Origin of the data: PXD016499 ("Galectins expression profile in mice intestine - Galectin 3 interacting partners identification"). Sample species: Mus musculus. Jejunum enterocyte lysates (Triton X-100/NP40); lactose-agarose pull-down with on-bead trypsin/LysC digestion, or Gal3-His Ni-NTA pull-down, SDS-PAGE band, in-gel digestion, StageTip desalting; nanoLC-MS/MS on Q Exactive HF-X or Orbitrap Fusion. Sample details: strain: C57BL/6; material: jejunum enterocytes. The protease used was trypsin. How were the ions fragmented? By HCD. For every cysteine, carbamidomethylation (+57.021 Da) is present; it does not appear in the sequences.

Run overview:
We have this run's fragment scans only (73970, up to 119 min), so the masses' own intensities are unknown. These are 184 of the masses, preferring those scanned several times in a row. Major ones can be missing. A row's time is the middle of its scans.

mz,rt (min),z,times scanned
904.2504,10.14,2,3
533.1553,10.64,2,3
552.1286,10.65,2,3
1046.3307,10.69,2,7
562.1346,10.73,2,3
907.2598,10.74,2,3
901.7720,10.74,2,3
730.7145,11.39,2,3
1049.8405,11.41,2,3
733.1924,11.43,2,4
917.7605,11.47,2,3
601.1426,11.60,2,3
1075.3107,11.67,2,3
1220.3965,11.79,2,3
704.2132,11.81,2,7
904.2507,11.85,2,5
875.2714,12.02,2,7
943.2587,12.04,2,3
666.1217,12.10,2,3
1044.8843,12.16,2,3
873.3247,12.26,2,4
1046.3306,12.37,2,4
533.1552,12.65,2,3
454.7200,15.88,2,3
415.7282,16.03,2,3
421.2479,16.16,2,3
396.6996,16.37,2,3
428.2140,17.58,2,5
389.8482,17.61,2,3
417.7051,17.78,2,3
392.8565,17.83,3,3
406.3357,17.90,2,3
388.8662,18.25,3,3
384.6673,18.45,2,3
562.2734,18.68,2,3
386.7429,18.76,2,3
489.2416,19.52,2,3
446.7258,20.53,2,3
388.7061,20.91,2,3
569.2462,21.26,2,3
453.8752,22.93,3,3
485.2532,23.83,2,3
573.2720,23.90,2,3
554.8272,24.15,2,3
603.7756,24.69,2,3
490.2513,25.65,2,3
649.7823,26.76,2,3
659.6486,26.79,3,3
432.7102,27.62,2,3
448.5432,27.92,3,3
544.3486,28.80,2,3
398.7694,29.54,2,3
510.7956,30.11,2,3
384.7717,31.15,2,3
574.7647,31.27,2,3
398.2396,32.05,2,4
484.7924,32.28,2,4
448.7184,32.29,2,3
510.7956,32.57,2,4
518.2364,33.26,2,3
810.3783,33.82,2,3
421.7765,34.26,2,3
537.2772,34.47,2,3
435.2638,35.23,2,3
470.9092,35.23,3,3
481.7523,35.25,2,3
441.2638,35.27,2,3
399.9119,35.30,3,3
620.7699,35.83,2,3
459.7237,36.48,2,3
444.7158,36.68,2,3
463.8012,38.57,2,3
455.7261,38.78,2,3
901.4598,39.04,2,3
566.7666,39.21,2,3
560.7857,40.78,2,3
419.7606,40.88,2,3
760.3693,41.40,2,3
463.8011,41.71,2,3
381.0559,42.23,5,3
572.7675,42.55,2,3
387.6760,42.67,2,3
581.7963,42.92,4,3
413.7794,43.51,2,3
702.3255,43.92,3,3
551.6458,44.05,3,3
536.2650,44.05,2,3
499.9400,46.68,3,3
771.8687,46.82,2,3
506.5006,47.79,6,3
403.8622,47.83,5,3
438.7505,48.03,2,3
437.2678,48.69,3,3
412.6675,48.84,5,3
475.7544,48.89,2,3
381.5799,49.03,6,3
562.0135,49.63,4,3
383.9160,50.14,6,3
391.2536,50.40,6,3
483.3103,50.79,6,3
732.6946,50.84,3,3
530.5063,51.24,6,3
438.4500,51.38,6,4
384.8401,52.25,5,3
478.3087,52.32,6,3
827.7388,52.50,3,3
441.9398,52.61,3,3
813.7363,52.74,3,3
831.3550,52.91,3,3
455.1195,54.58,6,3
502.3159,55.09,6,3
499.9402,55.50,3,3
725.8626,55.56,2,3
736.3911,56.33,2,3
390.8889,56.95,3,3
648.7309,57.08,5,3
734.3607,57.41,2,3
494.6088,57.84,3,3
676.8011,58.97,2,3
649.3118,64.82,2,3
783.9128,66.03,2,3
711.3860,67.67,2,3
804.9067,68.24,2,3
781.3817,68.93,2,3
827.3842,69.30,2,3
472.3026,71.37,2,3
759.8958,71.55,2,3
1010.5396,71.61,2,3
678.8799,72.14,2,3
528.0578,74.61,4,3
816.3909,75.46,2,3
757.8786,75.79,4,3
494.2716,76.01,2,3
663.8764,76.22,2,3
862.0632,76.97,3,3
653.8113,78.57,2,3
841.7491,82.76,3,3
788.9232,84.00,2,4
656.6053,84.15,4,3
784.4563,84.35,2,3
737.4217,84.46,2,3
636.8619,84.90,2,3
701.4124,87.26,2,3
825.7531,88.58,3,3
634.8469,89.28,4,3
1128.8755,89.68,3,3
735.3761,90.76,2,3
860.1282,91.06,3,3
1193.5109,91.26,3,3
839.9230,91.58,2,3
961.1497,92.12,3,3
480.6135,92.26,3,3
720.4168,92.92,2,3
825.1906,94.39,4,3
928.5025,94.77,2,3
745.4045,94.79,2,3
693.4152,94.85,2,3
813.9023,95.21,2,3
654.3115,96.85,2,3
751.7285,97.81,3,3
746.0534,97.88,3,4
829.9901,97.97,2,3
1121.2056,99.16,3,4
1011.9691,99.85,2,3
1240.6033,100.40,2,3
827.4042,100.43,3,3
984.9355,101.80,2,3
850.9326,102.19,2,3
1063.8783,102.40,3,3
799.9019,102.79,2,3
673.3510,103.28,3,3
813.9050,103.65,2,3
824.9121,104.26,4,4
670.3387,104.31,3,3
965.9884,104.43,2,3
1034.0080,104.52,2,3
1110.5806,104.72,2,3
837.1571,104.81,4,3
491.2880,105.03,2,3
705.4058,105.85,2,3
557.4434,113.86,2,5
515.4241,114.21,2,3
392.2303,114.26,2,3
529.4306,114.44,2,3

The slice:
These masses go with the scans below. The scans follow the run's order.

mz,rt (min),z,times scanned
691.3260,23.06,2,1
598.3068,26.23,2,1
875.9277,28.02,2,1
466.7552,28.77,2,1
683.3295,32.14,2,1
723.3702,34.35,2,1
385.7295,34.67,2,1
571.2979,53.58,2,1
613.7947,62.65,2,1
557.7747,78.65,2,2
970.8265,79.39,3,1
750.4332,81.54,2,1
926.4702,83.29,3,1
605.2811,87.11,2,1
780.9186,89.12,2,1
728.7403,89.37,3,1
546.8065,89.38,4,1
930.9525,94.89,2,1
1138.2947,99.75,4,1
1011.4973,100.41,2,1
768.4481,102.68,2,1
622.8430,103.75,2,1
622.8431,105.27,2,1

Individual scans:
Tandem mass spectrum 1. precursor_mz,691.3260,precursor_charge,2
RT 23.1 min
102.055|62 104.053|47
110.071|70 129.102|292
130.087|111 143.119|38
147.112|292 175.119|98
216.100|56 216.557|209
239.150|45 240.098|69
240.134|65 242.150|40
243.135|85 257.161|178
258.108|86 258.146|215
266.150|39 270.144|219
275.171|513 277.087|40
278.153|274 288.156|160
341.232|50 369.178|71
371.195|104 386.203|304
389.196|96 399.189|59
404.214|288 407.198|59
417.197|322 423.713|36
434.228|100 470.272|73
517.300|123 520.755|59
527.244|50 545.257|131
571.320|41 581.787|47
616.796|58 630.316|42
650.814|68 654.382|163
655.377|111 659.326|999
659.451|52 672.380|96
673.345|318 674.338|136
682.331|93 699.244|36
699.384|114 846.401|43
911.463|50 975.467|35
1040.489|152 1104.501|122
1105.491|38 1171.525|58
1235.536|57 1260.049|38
Peak annotations: y1 +K 147.112, y2 +M 278.153, y3 +E 407.198, b3 +RAL 341.232, b4 +E 470.272, b5 +T 571.320, b6 +Q 699.384, b7 +M[Oxidation] 846.401, b7++ 423.713, b8 +E 975.467, b9 +E 1104.501, b10 +M 1235.536, y1-H2O 129.102, y1-NH3 130.087, b8-CH4SO 911.463, precursor-CH4SO++ 659.326, precursor-H2O++ 682.331, imm(E) 102.055, imm(M) 104.053
Interpretation: RALETQM[Oxidation]EEMK
Estimated confidence: almost certain
Other candidates: none

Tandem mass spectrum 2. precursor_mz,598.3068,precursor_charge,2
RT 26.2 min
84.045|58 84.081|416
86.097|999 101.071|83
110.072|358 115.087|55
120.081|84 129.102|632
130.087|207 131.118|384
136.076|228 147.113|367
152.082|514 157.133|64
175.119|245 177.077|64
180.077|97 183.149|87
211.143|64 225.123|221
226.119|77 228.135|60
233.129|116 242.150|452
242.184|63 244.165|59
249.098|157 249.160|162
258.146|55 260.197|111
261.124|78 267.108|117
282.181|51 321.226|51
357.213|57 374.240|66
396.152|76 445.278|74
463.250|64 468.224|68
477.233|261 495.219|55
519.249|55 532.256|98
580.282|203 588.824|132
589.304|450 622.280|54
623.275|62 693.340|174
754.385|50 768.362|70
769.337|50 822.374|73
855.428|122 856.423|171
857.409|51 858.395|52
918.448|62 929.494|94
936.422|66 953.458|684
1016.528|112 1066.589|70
Peak annotations: y1 +K 147.113, y2 +L 260.197, y3 +N 374.240, y4 +A 445.278, y8 929.494, y9 +S 1016.528, b1 +[Acetyl]-H 180.077, b2 +S 267.108, b3 +E 396.152, b4 +V 495.219, b5 +Q 623.275, b7 +QA 822.374, b8 +N 936.422, y1-H2O 129.102, y1-NH3 130.087, y3-NH3 357.213, b2-H2O 249.098, a1 152.082, precursor-H2O++ 589.304, imm(E-H2O) 84.045, imm(K-NH3) 84.081, imm(L/I) 86.097, imm(Q) 101.071, imm(H) 110.072
Interpretation: [Acetyl]-HSEVQQANLK
Estimated confidence: highly likely
Other candidates: none

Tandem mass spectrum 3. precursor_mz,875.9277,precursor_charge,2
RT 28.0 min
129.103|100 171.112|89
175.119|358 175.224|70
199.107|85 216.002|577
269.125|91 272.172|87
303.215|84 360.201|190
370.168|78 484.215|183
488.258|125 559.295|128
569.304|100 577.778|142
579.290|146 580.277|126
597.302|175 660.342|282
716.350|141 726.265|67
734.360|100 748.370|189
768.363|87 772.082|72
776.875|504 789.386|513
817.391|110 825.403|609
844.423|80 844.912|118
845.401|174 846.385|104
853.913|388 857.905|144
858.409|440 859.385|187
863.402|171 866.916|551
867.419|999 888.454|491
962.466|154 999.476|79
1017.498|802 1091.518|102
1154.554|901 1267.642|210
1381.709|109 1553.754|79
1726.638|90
Peak annotations: y1 +R 175.119, y3 +GQ 360.201, y4 +Q 488.258, y5 +A 559.295, y6 +T 660.342, y7 +E 789.386, y8 +V 888.454, y9 +E 1017.498, y10 +H 1154.554, y10++ 577.778, y11 +L 1267.642, y13++ +NN 748.370, y14++ +G 776.875, y15++ +P 825.403, b2 +TP 199.107, b4 +GN 370.168, b5 +N 484.215, b6 +L 597.302, b7 +H 734.360, b8 +E 863.402, b9 +V 962.466, b10 +E 1091.518, y9-H2O 999.476, y14-NH3++ 768.363, b6-H2O 579.290, b6-NH3 580.277, b7-H2O 716.350, b8-H2O 845.401, b8-NH3 846.385, a2 171.112, a6 569.304, precursor-H2O++ 866.916, precursor-NH3++ 867.419, int PGN 269.125
Interpretation: TPGNNLHEVETAQGQR
Estimated confidence: almost certain
Other candidates: none

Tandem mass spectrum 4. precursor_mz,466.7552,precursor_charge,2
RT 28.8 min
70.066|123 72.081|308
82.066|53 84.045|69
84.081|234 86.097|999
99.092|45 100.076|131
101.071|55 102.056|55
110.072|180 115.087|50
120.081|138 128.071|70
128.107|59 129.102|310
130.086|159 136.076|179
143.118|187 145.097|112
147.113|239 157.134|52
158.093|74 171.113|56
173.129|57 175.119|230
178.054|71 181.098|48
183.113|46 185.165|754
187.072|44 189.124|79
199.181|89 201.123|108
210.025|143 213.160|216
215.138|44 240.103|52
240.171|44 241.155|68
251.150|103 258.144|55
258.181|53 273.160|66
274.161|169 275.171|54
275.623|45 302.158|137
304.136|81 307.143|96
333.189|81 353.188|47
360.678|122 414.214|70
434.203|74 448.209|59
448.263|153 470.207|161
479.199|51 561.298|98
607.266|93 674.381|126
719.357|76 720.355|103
Peak annotations: y1 +K 147.113, y2 +C 307.143, y3 +Y 470.207, y4 +H 607.266, y4++ 304.136, y5 +L 720.355, y5++ 360.678, b2 +LV 213.160, y1-H2O 129.102, y1-NH3 130.086, a2 185.165, int LH 251.150, int LHY 414.214, imm(V) 72.081, imm(K-NH3) 84.081, imm(L/I) 86.097, imm(H) 110.072, imm(Y) 136.076
Interpretation: LVLHYCK
Estimated confidence: almost certain
Other candidates: none

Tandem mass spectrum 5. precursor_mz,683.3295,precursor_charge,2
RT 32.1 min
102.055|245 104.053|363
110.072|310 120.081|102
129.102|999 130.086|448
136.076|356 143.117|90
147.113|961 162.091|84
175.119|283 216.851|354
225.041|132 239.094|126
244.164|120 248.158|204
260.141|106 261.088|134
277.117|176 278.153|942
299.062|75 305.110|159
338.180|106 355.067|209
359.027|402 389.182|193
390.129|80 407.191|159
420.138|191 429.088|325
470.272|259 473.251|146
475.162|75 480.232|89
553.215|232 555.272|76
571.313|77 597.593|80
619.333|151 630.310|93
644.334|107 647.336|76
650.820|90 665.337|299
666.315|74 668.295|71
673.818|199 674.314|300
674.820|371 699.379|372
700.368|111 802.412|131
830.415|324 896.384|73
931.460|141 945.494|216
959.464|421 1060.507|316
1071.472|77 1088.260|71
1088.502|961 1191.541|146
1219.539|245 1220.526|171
Against scan 1, this peptide measures about 15.99 Da lighter. Shared peaks include that scan's b4, b5, b6, y1, y2 and y3. Shifted by that mass: that scan's b7 to 830.415, b8 to 959.464, b9 to 1088.502, b10 to 1219.539.
Peak annotations: y1 +K 147.113, y2 +M 278.153, y3 +E 407.191, y7 896.384, b4 470.272, b5 +T 571.313, b6 +Q 699.379, b7 +M 830.415, b8 +E 959.464, b8++ 480.232, b9 +E 1088.502, b10 +M 1219.539, y1-H2O 129.102, y1-NH3 130.086, y2-H2O 260.141, y3-H2O 389.182, y10-H2O 1191.541, b9-NH3 1071.472, a8 931.460, a9 1060.507, precursor-H2O++ 674.314, precursor-NH3++ 674.820, int ME 261.088, int MEE 390.129, imm(E) 102.055, imm(M) 104.053
Interpretation: RALETQMEEMK
Estimated confidence: almost certain
Other candidates: none

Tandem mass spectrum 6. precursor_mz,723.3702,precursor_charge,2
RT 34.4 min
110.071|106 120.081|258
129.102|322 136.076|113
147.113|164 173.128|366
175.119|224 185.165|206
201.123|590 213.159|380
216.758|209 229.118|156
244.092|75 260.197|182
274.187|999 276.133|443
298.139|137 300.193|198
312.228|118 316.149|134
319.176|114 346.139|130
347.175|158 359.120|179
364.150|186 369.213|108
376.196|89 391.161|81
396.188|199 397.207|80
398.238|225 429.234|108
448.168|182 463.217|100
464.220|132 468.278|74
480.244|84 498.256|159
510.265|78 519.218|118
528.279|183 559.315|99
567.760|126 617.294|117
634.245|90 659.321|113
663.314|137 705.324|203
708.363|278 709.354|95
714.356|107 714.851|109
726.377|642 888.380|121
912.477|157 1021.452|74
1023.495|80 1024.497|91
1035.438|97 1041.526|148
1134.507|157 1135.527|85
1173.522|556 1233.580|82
Peak annotations: y1 +R 175.119, y5 663.314, y8 +EQD 1035.438, y9 +V 1134.507, y9++ 567.760, y10 +V 1233.580, y10++ 617.294, b2 +VL 213.159, b3 +V 312.228, y7-H2O 888.380, a2 185.165, precursor-H2O++ 714.356, precursor-NH3++ 714.851, imm(H) 110.071, imm(Y) 136.076
Interpretation: VLVVEQDHTYSR
Estimated confidence: highly likely
Other candidates: none

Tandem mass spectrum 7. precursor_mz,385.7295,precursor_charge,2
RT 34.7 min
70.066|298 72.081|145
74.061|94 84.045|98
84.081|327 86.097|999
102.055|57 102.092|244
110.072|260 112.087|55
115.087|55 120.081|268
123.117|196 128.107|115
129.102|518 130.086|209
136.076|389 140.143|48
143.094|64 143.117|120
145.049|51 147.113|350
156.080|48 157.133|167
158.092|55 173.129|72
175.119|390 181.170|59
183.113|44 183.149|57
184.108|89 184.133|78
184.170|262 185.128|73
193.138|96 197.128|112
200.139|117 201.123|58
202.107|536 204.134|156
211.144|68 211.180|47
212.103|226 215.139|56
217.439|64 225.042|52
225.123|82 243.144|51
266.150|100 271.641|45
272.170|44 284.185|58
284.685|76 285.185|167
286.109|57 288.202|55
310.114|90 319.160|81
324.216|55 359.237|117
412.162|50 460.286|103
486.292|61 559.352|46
Peak annotations: no ion series assigned
Interpretation: not identified

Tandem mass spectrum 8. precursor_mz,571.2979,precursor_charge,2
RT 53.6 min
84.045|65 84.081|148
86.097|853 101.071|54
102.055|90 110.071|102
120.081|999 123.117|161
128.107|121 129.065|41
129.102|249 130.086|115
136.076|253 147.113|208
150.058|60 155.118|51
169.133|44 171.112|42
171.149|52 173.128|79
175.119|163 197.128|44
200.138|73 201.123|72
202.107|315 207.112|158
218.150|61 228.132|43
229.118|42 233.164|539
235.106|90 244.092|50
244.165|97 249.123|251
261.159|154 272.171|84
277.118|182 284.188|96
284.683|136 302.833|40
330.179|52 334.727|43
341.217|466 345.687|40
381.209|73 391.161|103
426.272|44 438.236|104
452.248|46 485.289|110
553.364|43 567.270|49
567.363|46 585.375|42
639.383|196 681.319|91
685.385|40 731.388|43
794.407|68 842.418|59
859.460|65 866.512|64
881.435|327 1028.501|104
Peak annotations: y1 +K 147.113, y2 +A 218.150, y3 +Y 381.209, y4 +G 438.236, y6 +NE 681.319, y7 +L 794.407, y8 +S 881.435, y9 +F 1028.501, b2 +IF 261.159, y1-H2O 129.102, y1-NH3 130.086, y2-H2O 200.138, y2-NH3 201.123, b3-H2O 330.179, a2 233.164, int FS-CO 207.112, int LN 228.132, int FS 235.106, int NE 244.092, imm(E-H2O) 84.045, imm(K-NH3) 84.081, imm(L/I) 86.097, imm(E) 102.055, imm(F) 120.081, imm(Y) 136.076
Interpretation: IFSLNEGYAK
Estimated confidence: almost certain
Other candidates: none

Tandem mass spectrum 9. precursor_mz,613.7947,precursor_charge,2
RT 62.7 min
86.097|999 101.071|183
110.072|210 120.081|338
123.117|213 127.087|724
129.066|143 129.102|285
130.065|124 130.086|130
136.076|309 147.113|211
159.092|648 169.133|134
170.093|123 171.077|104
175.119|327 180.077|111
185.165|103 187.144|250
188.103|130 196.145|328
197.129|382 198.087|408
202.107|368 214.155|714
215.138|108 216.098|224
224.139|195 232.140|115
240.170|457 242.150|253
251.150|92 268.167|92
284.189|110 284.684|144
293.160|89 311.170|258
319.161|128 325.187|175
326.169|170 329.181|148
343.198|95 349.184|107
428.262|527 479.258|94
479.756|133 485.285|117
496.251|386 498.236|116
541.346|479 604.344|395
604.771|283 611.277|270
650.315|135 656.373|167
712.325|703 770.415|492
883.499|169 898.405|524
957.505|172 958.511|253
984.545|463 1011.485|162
Peak annotations: y1 +R 175.119, y3 +SS 349.184, y4 +F 496.251, y5 +D 611.277, y6 +T 712.325, y7 +W 898.405, y8 +I 1011.485, b2 +QS 216.098, b3 +I 329.181, b2-H2O 198.087, b3-H2O 311.170, b4-NH3 498.236, a1 101.071, a2 188.103, imm(L/I) 86.097, imm(F) 120.081, imm(W) 159.092
Interpretation: QSIWTDFSSR
Estimated confidence: almost certain
Other candidates: none

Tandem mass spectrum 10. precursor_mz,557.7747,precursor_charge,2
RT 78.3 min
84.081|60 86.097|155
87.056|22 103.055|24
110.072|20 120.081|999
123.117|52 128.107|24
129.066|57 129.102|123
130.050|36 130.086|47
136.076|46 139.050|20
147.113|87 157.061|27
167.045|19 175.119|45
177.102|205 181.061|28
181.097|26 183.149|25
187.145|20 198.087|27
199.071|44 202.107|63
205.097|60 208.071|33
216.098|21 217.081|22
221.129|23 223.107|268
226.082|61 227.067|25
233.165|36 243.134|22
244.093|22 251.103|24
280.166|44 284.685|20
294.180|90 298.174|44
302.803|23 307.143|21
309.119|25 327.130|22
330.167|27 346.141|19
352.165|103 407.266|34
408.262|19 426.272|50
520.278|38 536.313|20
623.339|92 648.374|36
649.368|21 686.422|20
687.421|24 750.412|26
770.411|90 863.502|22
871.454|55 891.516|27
Peak annotations: y1 +K 147.113, y2 +F 294.180, y3 +L 407.266, y4 +E 536.313, y5 +S 623.339, y6 +F 770.411, y7 +T 871.454, b1 +[Acetyl]-N 157.061, b2 +S 244.093, y1-H2O 129.102, y1-NH3 130.086, b2-H2O 226.082, b2-NH3 227.067, b3-H2O 327.130, a1 129.066, a2 216.098, int SE-H2O 199.071, int SE 217.081, int EL 243.134, int SEL 330.167, imm(K-NH3) 84.081, imm(L/I) 86.097, imm(N) 87.056, imm(F) 120.081
Interpretation: [Acetyl]-NSTFSELFK
Estimated confidence: almost certain
Other candidates: none

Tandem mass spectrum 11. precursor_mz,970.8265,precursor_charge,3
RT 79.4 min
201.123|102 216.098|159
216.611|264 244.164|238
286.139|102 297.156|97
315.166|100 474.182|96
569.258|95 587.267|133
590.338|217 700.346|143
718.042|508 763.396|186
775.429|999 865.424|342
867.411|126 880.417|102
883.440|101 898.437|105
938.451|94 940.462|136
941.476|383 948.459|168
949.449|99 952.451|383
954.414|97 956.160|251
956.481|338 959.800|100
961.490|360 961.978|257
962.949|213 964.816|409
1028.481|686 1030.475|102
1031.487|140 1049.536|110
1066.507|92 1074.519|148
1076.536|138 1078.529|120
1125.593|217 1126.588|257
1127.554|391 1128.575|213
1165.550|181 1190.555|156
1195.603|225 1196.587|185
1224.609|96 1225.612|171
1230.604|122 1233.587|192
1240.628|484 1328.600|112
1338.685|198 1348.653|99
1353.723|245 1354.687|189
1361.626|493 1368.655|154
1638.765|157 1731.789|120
Peak annotations: y7 763.396, y10++ +LFR 590.338, y13++ +LQE 775.429, b2 +VT 201.123, b3 +N 315.166, b12 1361.626, b15 +LQE 1731.789, b18++ +LFR 1074.519, b20++ +PF 1196.587, b24++ 1368.655, y9-NH3 1049.536, y21-NH3++ 1233.587, b3-H2O 297.156, b10-H2O 1127.554, precursor-H2O+++ 964.816
Interpretation: VTNLSEDTRETDLQELFRPFGSISR
Estimated confidence: highly likely
Other candidates: none

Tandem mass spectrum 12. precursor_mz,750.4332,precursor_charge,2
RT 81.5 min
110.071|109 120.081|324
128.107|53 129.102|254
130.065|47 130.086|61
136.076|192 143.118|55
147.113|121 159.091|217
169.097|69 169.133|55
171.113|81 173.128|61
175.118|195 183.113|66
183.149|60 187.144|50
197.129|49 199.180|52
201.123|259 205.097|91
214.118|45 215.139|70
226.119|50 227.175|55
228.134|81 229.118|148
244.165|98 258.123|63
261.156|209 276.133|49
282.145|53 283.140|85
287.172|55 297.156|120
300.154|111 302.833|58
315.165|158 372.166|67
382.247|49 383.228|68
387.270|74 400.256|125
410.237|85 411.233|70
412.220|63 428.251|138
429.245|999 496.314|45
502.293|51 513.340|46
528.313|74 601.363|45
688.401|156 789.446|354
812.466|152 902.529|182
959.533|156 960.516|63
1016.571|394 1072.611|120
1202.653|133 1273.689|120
Peak annotations: y1 +K 147.113, y2 +N 261.156, y4 +PA 429.245, y5 +V 528.313, y8 +GNL 812.466, y9 +F 959.533, y10 +L 1072.611, b2 +LG 171.113, b3 +G 228.134, b4 +S 315.165, b5 +L 428.251, b7 +LF 688.401, y1-H2O 129.102, y1-NH3 130.086, y4-H2O 411.233, y4-NH3 412.220, b4-H2O 297.156, b5-H2O 410.237, a2 143.118, a4 287.172, a5 400.256, int PA 169.097, int VP-CO 169.133, int SL-CO 173.128, int SL-H2O 183.113, int VP 197.129, int LL-CO 199.180, int SL 201.123, int FG 205.097, int LL 227.175, int PAN 283.140, imm(F) 120.081
Interpretation: LGGSLLFGNLVPANK
Estimated confidence: almost certain
Other candidates: none
Further peaks fit a co-eluting peptide: EVAWNLTSVDLVR (2+), giving y1 175.118, b2 229.118, b3 300.154, y3 387.270, y5 601.363, y7 789.446, y8 902.529, y9 1016.571, y10 1202.653, y11 1273.689

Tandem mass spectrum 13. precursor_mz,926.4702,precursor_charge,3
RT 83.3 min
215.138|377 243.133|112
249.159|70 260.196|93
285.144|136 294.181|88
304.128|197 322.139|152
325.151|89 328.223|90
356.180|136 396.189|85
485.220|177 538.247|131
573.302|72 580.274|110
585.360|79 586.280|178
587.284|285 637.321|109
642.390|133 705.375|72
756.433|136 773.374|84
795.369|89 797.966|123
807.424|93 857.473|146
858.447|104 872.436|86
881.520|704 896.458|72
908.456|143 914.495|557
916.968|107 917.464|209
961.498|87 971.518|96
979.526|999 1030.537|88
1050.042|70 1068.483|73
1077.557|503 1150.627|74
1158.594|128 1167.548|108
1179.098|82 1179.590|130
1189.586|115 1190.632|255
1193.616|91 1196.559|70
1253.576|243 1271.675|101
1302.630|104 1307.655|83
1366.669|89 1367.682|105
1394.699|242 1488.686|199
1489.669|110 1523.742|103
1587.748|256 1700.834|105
Peak annotations: y2 +LK 260.196, y5 +PVE 585.360, y6 +G 642.390, y7 +N 756.433, y8 +T 857.473, y9 +G 914.495, y10 +Y 1077.557, y11 +I 1190.632, y22++ 1179.098, b3 +SSF 322.139, b12 1302.630, b14 +EG 1488.686, b15 +V 1587.748, b16 +I 1700.834, b3-H2O 304.128, y22++ 13C 1179.590
Interpretation: SSFVCVILSHGDEGVIYGTNGPVELK
Estimated confidence: highly likely
Other candidates: none
Further peaks fit a co-eluting peptide: TILESNDVPGMLAYSLK (2+), giving b2 215.138, b3 328.223, b7 773.374, b8 872.436, y9 979.526, y13 1394.699, y14 1523.742

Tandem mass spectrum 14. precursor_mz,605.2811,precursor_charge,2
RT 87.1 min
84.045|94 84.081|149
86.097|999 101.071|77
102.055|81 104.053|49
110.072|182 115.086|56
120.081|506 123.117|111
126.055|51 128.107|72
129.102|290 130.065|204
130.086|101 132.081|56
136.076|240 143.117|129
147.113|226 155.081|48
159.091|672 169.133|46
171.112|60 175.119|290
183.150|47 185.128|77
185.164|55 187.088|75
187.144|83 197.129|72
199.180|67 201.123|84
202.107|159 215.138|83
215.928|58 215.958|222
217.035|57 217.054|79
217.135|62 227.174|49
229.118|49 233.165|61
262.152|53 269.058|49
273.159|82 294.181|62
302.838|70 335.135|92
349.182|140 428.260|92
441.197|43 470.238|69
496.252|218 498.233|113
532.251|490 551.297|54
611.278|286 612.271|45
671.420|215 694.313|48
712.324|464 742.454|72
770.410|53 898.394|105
Compared with scan 9, the neutral mass is about 17.03 Da lighter. The peaks in common include scan 9's y1, y3, y4, y5 and y6.
Peak annotations: y1 +R 175.119, y2 +S 262.152, y3 +S 349.182, y4 +F 496.252, y5 +D 611.278, y6 +T 712.324, b4 498.233, y6-H2O 694.313, y7-NH3++ 441.197, a1 84.045, a4 470.238, int SI 201.123, imm(L/I) 86.097, imm(Q) 101.071, imm(F) 120.081, imm(W) 159.091
Interpretation: [Gln->pyro-Glu]-QSIWTDFSSR
Estimated confidence: almost certain
Other candidates: none

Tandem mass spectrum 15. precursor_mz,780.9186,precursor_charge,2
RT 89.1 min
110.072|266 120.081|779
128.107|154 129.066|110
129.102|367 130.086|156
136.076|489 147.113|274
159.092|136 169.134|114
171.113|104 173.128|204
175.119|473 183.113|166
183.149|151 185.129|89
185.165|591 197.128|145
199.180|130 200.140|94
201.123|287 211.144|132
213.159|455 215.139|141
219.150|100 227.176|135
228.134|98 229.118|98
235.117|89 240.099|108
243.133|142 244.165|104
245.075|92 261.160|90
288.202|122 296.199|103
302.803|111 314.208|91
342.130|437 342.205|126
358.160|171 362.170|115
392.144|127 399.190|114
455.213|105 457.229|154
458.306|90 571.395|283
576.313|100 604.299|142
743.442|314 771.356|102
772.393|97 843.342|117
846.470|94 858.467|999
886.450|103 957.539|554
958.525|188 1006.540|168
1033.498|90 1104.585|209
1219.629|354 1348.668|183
Peak annotations: y1 +R 175.119, y2 +L 288.202, y4 +GI 458.306, y5 +L 571.395, y7 +GD 743.442, y8 +N[Deamidated] 858.467, y9 +V 957.539, y11 +DF 1219.629, y12 +E 1348.668, b2 +VL 213.159, b3 +E 342.205, b4 +D 457.229, b5 +F 604.299, a2 185.165, a3 314.208, precursor-NH3++ 772.393, int LG 171.113, int IL-CO 199.180, int DL-CO 201.123, int LE-CO 215.139, int IL 227.176, int DL 229.118, int LE 243.133, int ED 245.075, int LED 358.160, int DFV 362.170, int EDF 392.144, imm(F) 120.081
Interpretation: VLEDFVN[Deamidated]GDLGILR
Estimated confidence: almost certain
Other candidates: none

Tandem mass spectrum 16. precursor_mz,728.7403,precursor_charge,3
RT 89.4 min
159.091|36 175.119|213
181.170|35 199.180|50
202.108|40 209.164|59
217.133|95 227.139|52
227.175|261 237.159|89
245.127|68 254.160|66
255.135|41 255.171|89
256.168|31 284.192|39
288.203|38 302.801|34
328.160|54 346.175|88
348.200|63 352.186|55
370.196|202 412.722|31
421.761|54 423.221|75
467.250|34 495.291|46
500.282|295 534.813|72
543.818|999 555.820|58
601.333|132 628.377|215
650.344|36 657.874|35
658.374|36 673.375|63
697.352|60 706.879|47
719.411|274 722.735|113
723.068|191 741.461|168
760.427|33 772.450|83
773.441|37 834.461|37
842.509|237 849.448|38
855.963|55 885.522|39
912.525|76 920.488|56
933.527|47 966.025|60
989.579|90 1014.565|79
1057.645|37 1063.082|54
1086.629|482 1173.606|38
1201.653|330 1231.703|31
Peak annotations: y1 +R 175.119, y5 673.375, y6 +V 772.450, y7 +L 885.522, y16++ 966.025, y17++ +P 1014.565, b2 +RP 254.160, b6++ 348.200, b7++ +E 412.722, b11++ 650.344, b12++ +L 706.879, b15++ +VAQ 855.963, b8-NH3 920.488, precursor-H2O+++ 722.735, precursor-NH3+++ 723.068, imm(W) 159.091
Interpretation: RPGLRDELFSQLVAQLWR
Estimated confidence: almost certain
Other candidates: none

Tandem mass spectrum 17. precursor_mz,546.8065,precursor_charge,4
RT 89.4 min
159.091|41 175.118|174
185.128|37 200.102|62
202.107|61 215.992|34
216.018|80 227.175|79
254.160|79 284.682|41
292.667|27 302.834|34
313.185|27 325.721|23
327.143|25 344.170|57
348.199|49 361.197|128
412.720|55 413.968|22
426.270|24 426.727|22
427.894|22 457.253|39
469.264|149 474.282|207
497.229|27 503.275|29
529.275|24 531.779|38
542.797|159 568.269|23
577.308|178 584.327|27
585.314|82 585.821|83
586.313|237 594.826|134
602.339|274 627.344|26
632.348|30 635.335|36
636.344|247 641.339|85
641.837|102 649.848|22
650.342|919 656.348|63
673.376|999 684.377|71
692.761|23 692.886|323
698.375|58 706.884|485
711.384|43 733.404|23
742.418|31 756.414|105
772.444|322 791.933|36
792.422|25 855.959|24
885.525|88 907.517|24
Same neutral mass as scan 16, at another charge and at about the same time. Shared peaks include that scan's b7++, b11++, b12++, b15++, y1, y5, y6 and y7.
Peak annotations: y1 +R 175.118, y2 +W 361.197, y3 +L 474.282, y4 +Q 602.339, y5 +A 673.376, y6 +V 772.444, y7 +L 885.525, b2 +RP 254.160, b6++ 348.199, b7++ +E 412.720, b8++ +L 469.264, b9++ +F 542.797, b10++ +S 586.313, b11++ +Q 650.342, b12++ +L 706.884, b13++ +V 756.414, b14++ +A 791.933, b15++ +Q 855.959, y2-NH3 344.170, y3-NH3 457.253, y4-H2O 584.327, y4-NH3 585.314, y5-NH3 656.348, b10-H2O++ 577.308, b11-H2O++ 641.339, b12-NH3++ 698.375, int AQ 200.102, int AQL 313.185, imm(W) 159.091, b11-H2O++ 13C 641.837
Interpretation: RPGLRDELFSQLVAQLWR
Estimated confidence: almost certain
Other candidates: none

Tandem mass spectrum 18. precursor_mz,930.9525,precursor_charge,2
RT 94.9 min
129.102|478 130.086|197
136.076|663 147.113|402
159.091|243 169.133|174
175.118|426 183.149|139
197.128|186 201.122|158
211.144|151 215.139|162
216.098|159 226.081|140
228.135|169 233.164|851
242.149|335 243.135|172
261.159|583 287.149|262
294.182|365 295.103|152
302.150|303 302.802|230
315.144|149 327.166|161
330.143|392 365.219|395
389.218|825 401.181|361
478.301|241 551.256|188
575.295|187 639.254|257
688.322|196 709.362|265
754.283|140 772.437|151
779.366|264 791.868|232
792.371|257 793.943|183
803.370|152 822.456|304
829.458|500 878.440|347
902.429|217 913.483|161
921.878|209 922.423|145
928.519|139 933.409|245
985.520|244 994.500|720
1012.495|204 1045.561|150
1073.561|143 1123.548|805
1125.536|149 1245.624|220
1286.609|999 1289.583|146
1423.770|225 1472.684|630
Peak annotations: y1 +K 147.113, y2 +F 294.182, y3 +A 365.219, y4 +L 478.301, y6 +CA 709.362, y7 +L 822.456, y9 +GD 994.500, y10 +E 1123.548, y11 +Y 1286.609, y12 +W 1472.684, b2 +FL 261.159, b3 +Q 389.218, b4 +W 575.295, y1-H2O 129.102, y1-NH3 130.086, y13-H2O++ 791.868, y13-NH3++ 792.371, a2 233.164, int LQ 242.149, int QW-CO 287.149, int QW 315.144, imm(Y) 136.076, imm(W) 159.091
Interpretation: FLQWYEGDLCALAFK
Estimated confidence: almost certain
Other candidates: none

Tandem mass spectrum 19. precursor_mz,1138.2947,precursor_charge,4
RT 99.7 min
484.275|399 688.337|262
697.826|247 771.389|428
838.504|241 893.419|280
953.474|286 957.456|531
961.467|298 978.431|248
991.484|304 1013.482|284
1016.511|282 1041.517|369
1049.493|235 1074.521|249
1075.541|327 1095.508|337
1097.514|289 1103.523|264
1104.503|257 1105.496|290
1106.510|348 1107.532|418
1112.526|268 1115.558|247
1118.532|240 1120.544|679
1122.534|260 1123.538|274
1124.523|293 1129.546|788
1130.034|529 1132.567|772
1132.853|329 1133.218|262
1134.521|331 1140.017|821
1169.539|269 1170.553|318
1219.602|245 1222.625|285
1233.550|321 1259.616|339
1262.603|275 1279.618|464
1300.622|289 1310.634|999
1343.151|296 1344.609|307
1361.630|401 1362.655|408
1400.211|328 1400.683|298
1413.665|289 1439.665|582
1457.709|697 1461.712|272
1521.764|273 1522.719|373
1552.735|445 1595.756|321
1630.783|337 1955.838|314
Peak annotations: y5 688.337, y8 +TTA 961.467, y11 +QGL 1259.616, y14 +EEI 1630.783, y17++ +HTI 991.484, y23++ 1343.151, y26++ +EDL 1521.764, y29+++ +GAM[Oxidation] 1106.510, b7 771.389, b8 +W 957.456, b9 +M[Oxidation] 1104.503, b10 +E 1233.550, b12 +GA 1361.630, b10-CH4SO 1169.539, b23-H2O++ 1344.609
Interpretation: RAAPFNNWM[Oxidation]EGAM[Oxidation]EDLQDTFIVHTIEEIQGLTTAHEQFK
Estimated confidence: highly likely
Other candidates: none

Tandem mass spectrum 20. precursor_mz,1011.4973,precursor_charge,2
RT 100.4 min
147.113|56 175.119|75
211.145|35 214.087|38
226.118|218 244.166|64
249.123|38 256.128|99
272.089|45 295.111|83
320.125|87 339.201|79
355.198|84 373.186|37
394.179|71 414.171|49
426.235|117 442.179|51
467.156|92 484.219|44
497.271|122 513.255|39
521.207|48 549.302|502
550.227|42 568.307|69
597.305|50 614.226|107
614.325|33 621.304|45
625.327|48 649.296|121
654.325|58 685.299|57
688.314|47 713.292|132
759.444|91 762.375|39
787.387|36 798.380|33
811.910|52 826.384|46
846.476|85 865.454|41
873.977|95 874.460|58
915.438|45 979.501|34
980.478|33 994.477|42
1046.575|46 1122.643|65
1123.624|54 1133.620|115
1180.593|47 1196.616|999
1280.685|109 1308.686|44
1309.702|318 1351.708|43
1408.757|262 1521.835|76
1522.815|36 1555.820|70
Peak annotations: no ion series assigned
Interpretation: unknown
A peptide near this m/z would explain some peaks: EFPQLGAFSSLSPIPGFTK (2+), giving y1 147.113, y5 549.302, y7 759.444, y8 846.476, y11 1133.620, y12 1280.685, y15 1521.835

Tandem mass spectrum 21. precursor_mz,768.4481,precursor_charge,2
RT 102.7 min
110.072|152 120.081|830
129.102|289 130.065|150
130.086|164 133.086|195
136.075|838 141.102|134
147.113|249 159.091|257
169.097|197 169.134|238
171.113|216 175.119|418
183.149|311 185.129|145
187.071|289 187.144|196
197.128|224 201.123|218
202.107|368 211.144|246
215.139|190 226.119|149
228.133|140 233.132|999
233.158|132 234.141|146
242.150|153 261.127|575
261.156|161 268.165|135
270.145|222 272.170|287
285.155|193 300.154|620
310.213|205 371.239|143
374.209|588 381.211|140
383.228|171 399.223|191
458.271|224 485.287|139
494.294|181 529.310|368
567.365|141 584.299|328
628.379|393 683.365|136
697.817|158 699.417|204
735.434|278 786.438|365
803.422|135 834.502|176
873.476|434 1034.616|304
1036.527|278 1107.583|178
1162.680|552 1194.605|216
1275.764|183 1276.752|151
Peak annotations: y1 +K 147.113, y2 +S 234.141, y3 +F 381.211, y4 +L 494.294, y7 +GAL 735.434, y8 +V 834.502, y10 +SL 1034.616, y12 +GA 1162.680, y13 +L 1275.764, b2 +M[Oxidation]L 261.127, b3 +L 374.209, y1-H2O 129.102, y1-NH3 130.086, b2-CH4SO 197.128, b3-CH4SO 310.213, a2 233.132, int VGA 228.133, int LGA 242.150, imm(F) 120.081
Interpretation: M[Oxidation]LLGASLVGALLFSK
Estimated confidence: almost certain
Other candidates: none
Further peaks fit a co-eluting peptide: DALVNAVVDPLSAYSSAVASVPR (3+), giving y1 175.119, b2 187.071, y2 272.170, b3 300.154, y3 371.239, b4 399.223, y4 458.271, b6 584.299, b7 683.365, y8 786.438, y9 873.476, y12 1194.605

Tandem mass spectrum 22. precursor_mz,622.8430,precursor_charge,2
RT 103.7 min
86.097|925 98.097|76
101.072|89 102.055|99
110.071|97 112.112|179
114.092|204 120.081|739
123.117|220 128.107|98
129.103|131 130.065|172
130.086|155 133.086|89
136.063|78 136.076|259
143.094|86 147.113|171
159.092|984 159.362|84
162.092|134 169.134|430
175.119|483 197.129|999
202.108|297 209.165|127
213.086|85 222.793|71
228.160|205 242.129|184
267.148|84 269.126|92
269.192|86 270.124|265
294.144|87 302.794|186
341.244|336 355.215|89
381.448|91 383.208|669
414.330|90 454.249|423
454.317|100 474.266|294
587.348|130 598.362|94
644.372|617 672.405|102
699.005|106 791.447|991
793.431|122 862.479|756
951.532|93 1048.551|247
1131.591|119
Peak annotations: y1 +R 175.119, y4 +GLE 474.266, y5 +L 587.348, y6 +G 644.372, y7 +F 791.447, y8 +A 862.479, y9 +W 1048.551, b2 +[Delta:H(2)C(2)]-IG 197.129, b3 +W 383.208, b4 +A 454.249, a1 112.112, a2 169.134, a3 355.215, imm(L/I) 86.097, imm(E) 102.055, imm(F) 120.081, imm(W) 159.092
Interpretation: [Delta:H(2)C(2)]-IGWAFGLGLER
Estimated confidence: highly likely
Other candidates: none

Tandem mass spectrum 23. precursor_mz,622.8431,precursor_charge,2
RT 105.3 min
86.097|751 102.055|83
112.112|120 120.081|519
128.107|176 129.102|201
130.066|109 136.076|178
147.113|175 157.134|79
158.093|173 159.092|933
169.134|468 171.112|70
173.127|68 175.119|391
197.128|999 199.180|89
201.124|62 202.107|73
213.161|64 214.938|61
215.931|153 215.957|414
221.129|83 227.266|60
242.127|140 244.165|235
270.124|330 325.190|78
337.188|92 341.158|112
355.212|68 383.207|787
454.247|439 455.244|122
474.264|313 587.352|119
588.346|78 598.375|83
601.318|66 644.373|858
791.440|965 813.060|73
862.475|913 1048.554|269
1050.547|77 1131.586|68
Same precursor as scan 22, but 2 min later. Recurring here: that scan's b4, y1, y4, y5, y6, y7, y8 and y9.
Peak annotations: y1 +R 175.119, y4 +GLE 474.264, y5 +L 587.352, y6 +G 644.373, y7 +F 791.440, y8 +A 862.475, y9 +W 1048.554, b2 +[Delta:H(2)C(2)]-IG 197.128, b3 +W 383.207, b4 +A 454.247, b5 +F 601.318, y1-NH3 158.093, a1 112.112, a2 169.134, a3 355.212, int GL 171.112, imm(L/I) 86.097, imm(E) 102.055, imm(F) 120.081, imm(W) 159.092
Interpretation: [Delta:H(2)C(2)]-IGWAFGLGLER
Estimated confidence: highly likely
Other candidates: none

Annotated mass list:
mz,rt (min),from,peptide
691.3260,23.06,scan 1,RALETQM[Oxidation]EEMK
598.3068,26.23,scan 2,[Acetyl]-HSEVQQANLK
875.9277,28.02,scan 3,TPGNNLHEVETAQGQR
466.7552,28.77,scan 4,LVLHYCK
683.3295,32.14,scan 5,RALETQMEEMK
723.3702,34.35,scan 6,VLVVEQDHTYSR
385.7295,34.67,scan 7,unknown
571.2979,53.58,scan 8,IFSLNEGYAK
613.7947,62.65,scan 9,QSIWTDFSSR
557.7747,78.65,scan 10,[Acetyl]-NSTFSELFK
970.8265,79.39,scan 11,VTNLSEDTRETDLQELFRPFGSISR
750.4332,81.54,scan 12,LGGSLLFGNLVPANK
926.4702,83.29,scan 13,SSFVCVILSHGDEGVIYGTNGPVELK
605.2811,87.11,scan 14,[Gln->pyro-Glu]-QSIWTDFSSR
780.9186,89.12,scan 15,VLEDFVN[Deamidated]GDLGILR
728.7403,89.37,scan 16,RPGLRDELFSQLVAQLWR
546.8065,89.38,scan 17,RPGLRDELFSQLVAQLWR
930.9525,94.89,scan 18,FLQWYEGDLCALAFK
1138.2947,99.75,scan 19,RAAPFNNWM[Oxidation]EGAM[Oxidation]EDLQDTFIVHTIEEIQGLTTAHEQFK
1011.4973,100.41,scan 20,unknown
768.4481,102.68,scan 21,M[Oxidation]LLGASLVGALLFSK
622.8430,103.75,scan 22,[Delta:H(2)C(2)]-IGWAFGLGLER
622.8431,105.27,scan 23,[Delta:H(2)C(2)]-IGWAFGLGLER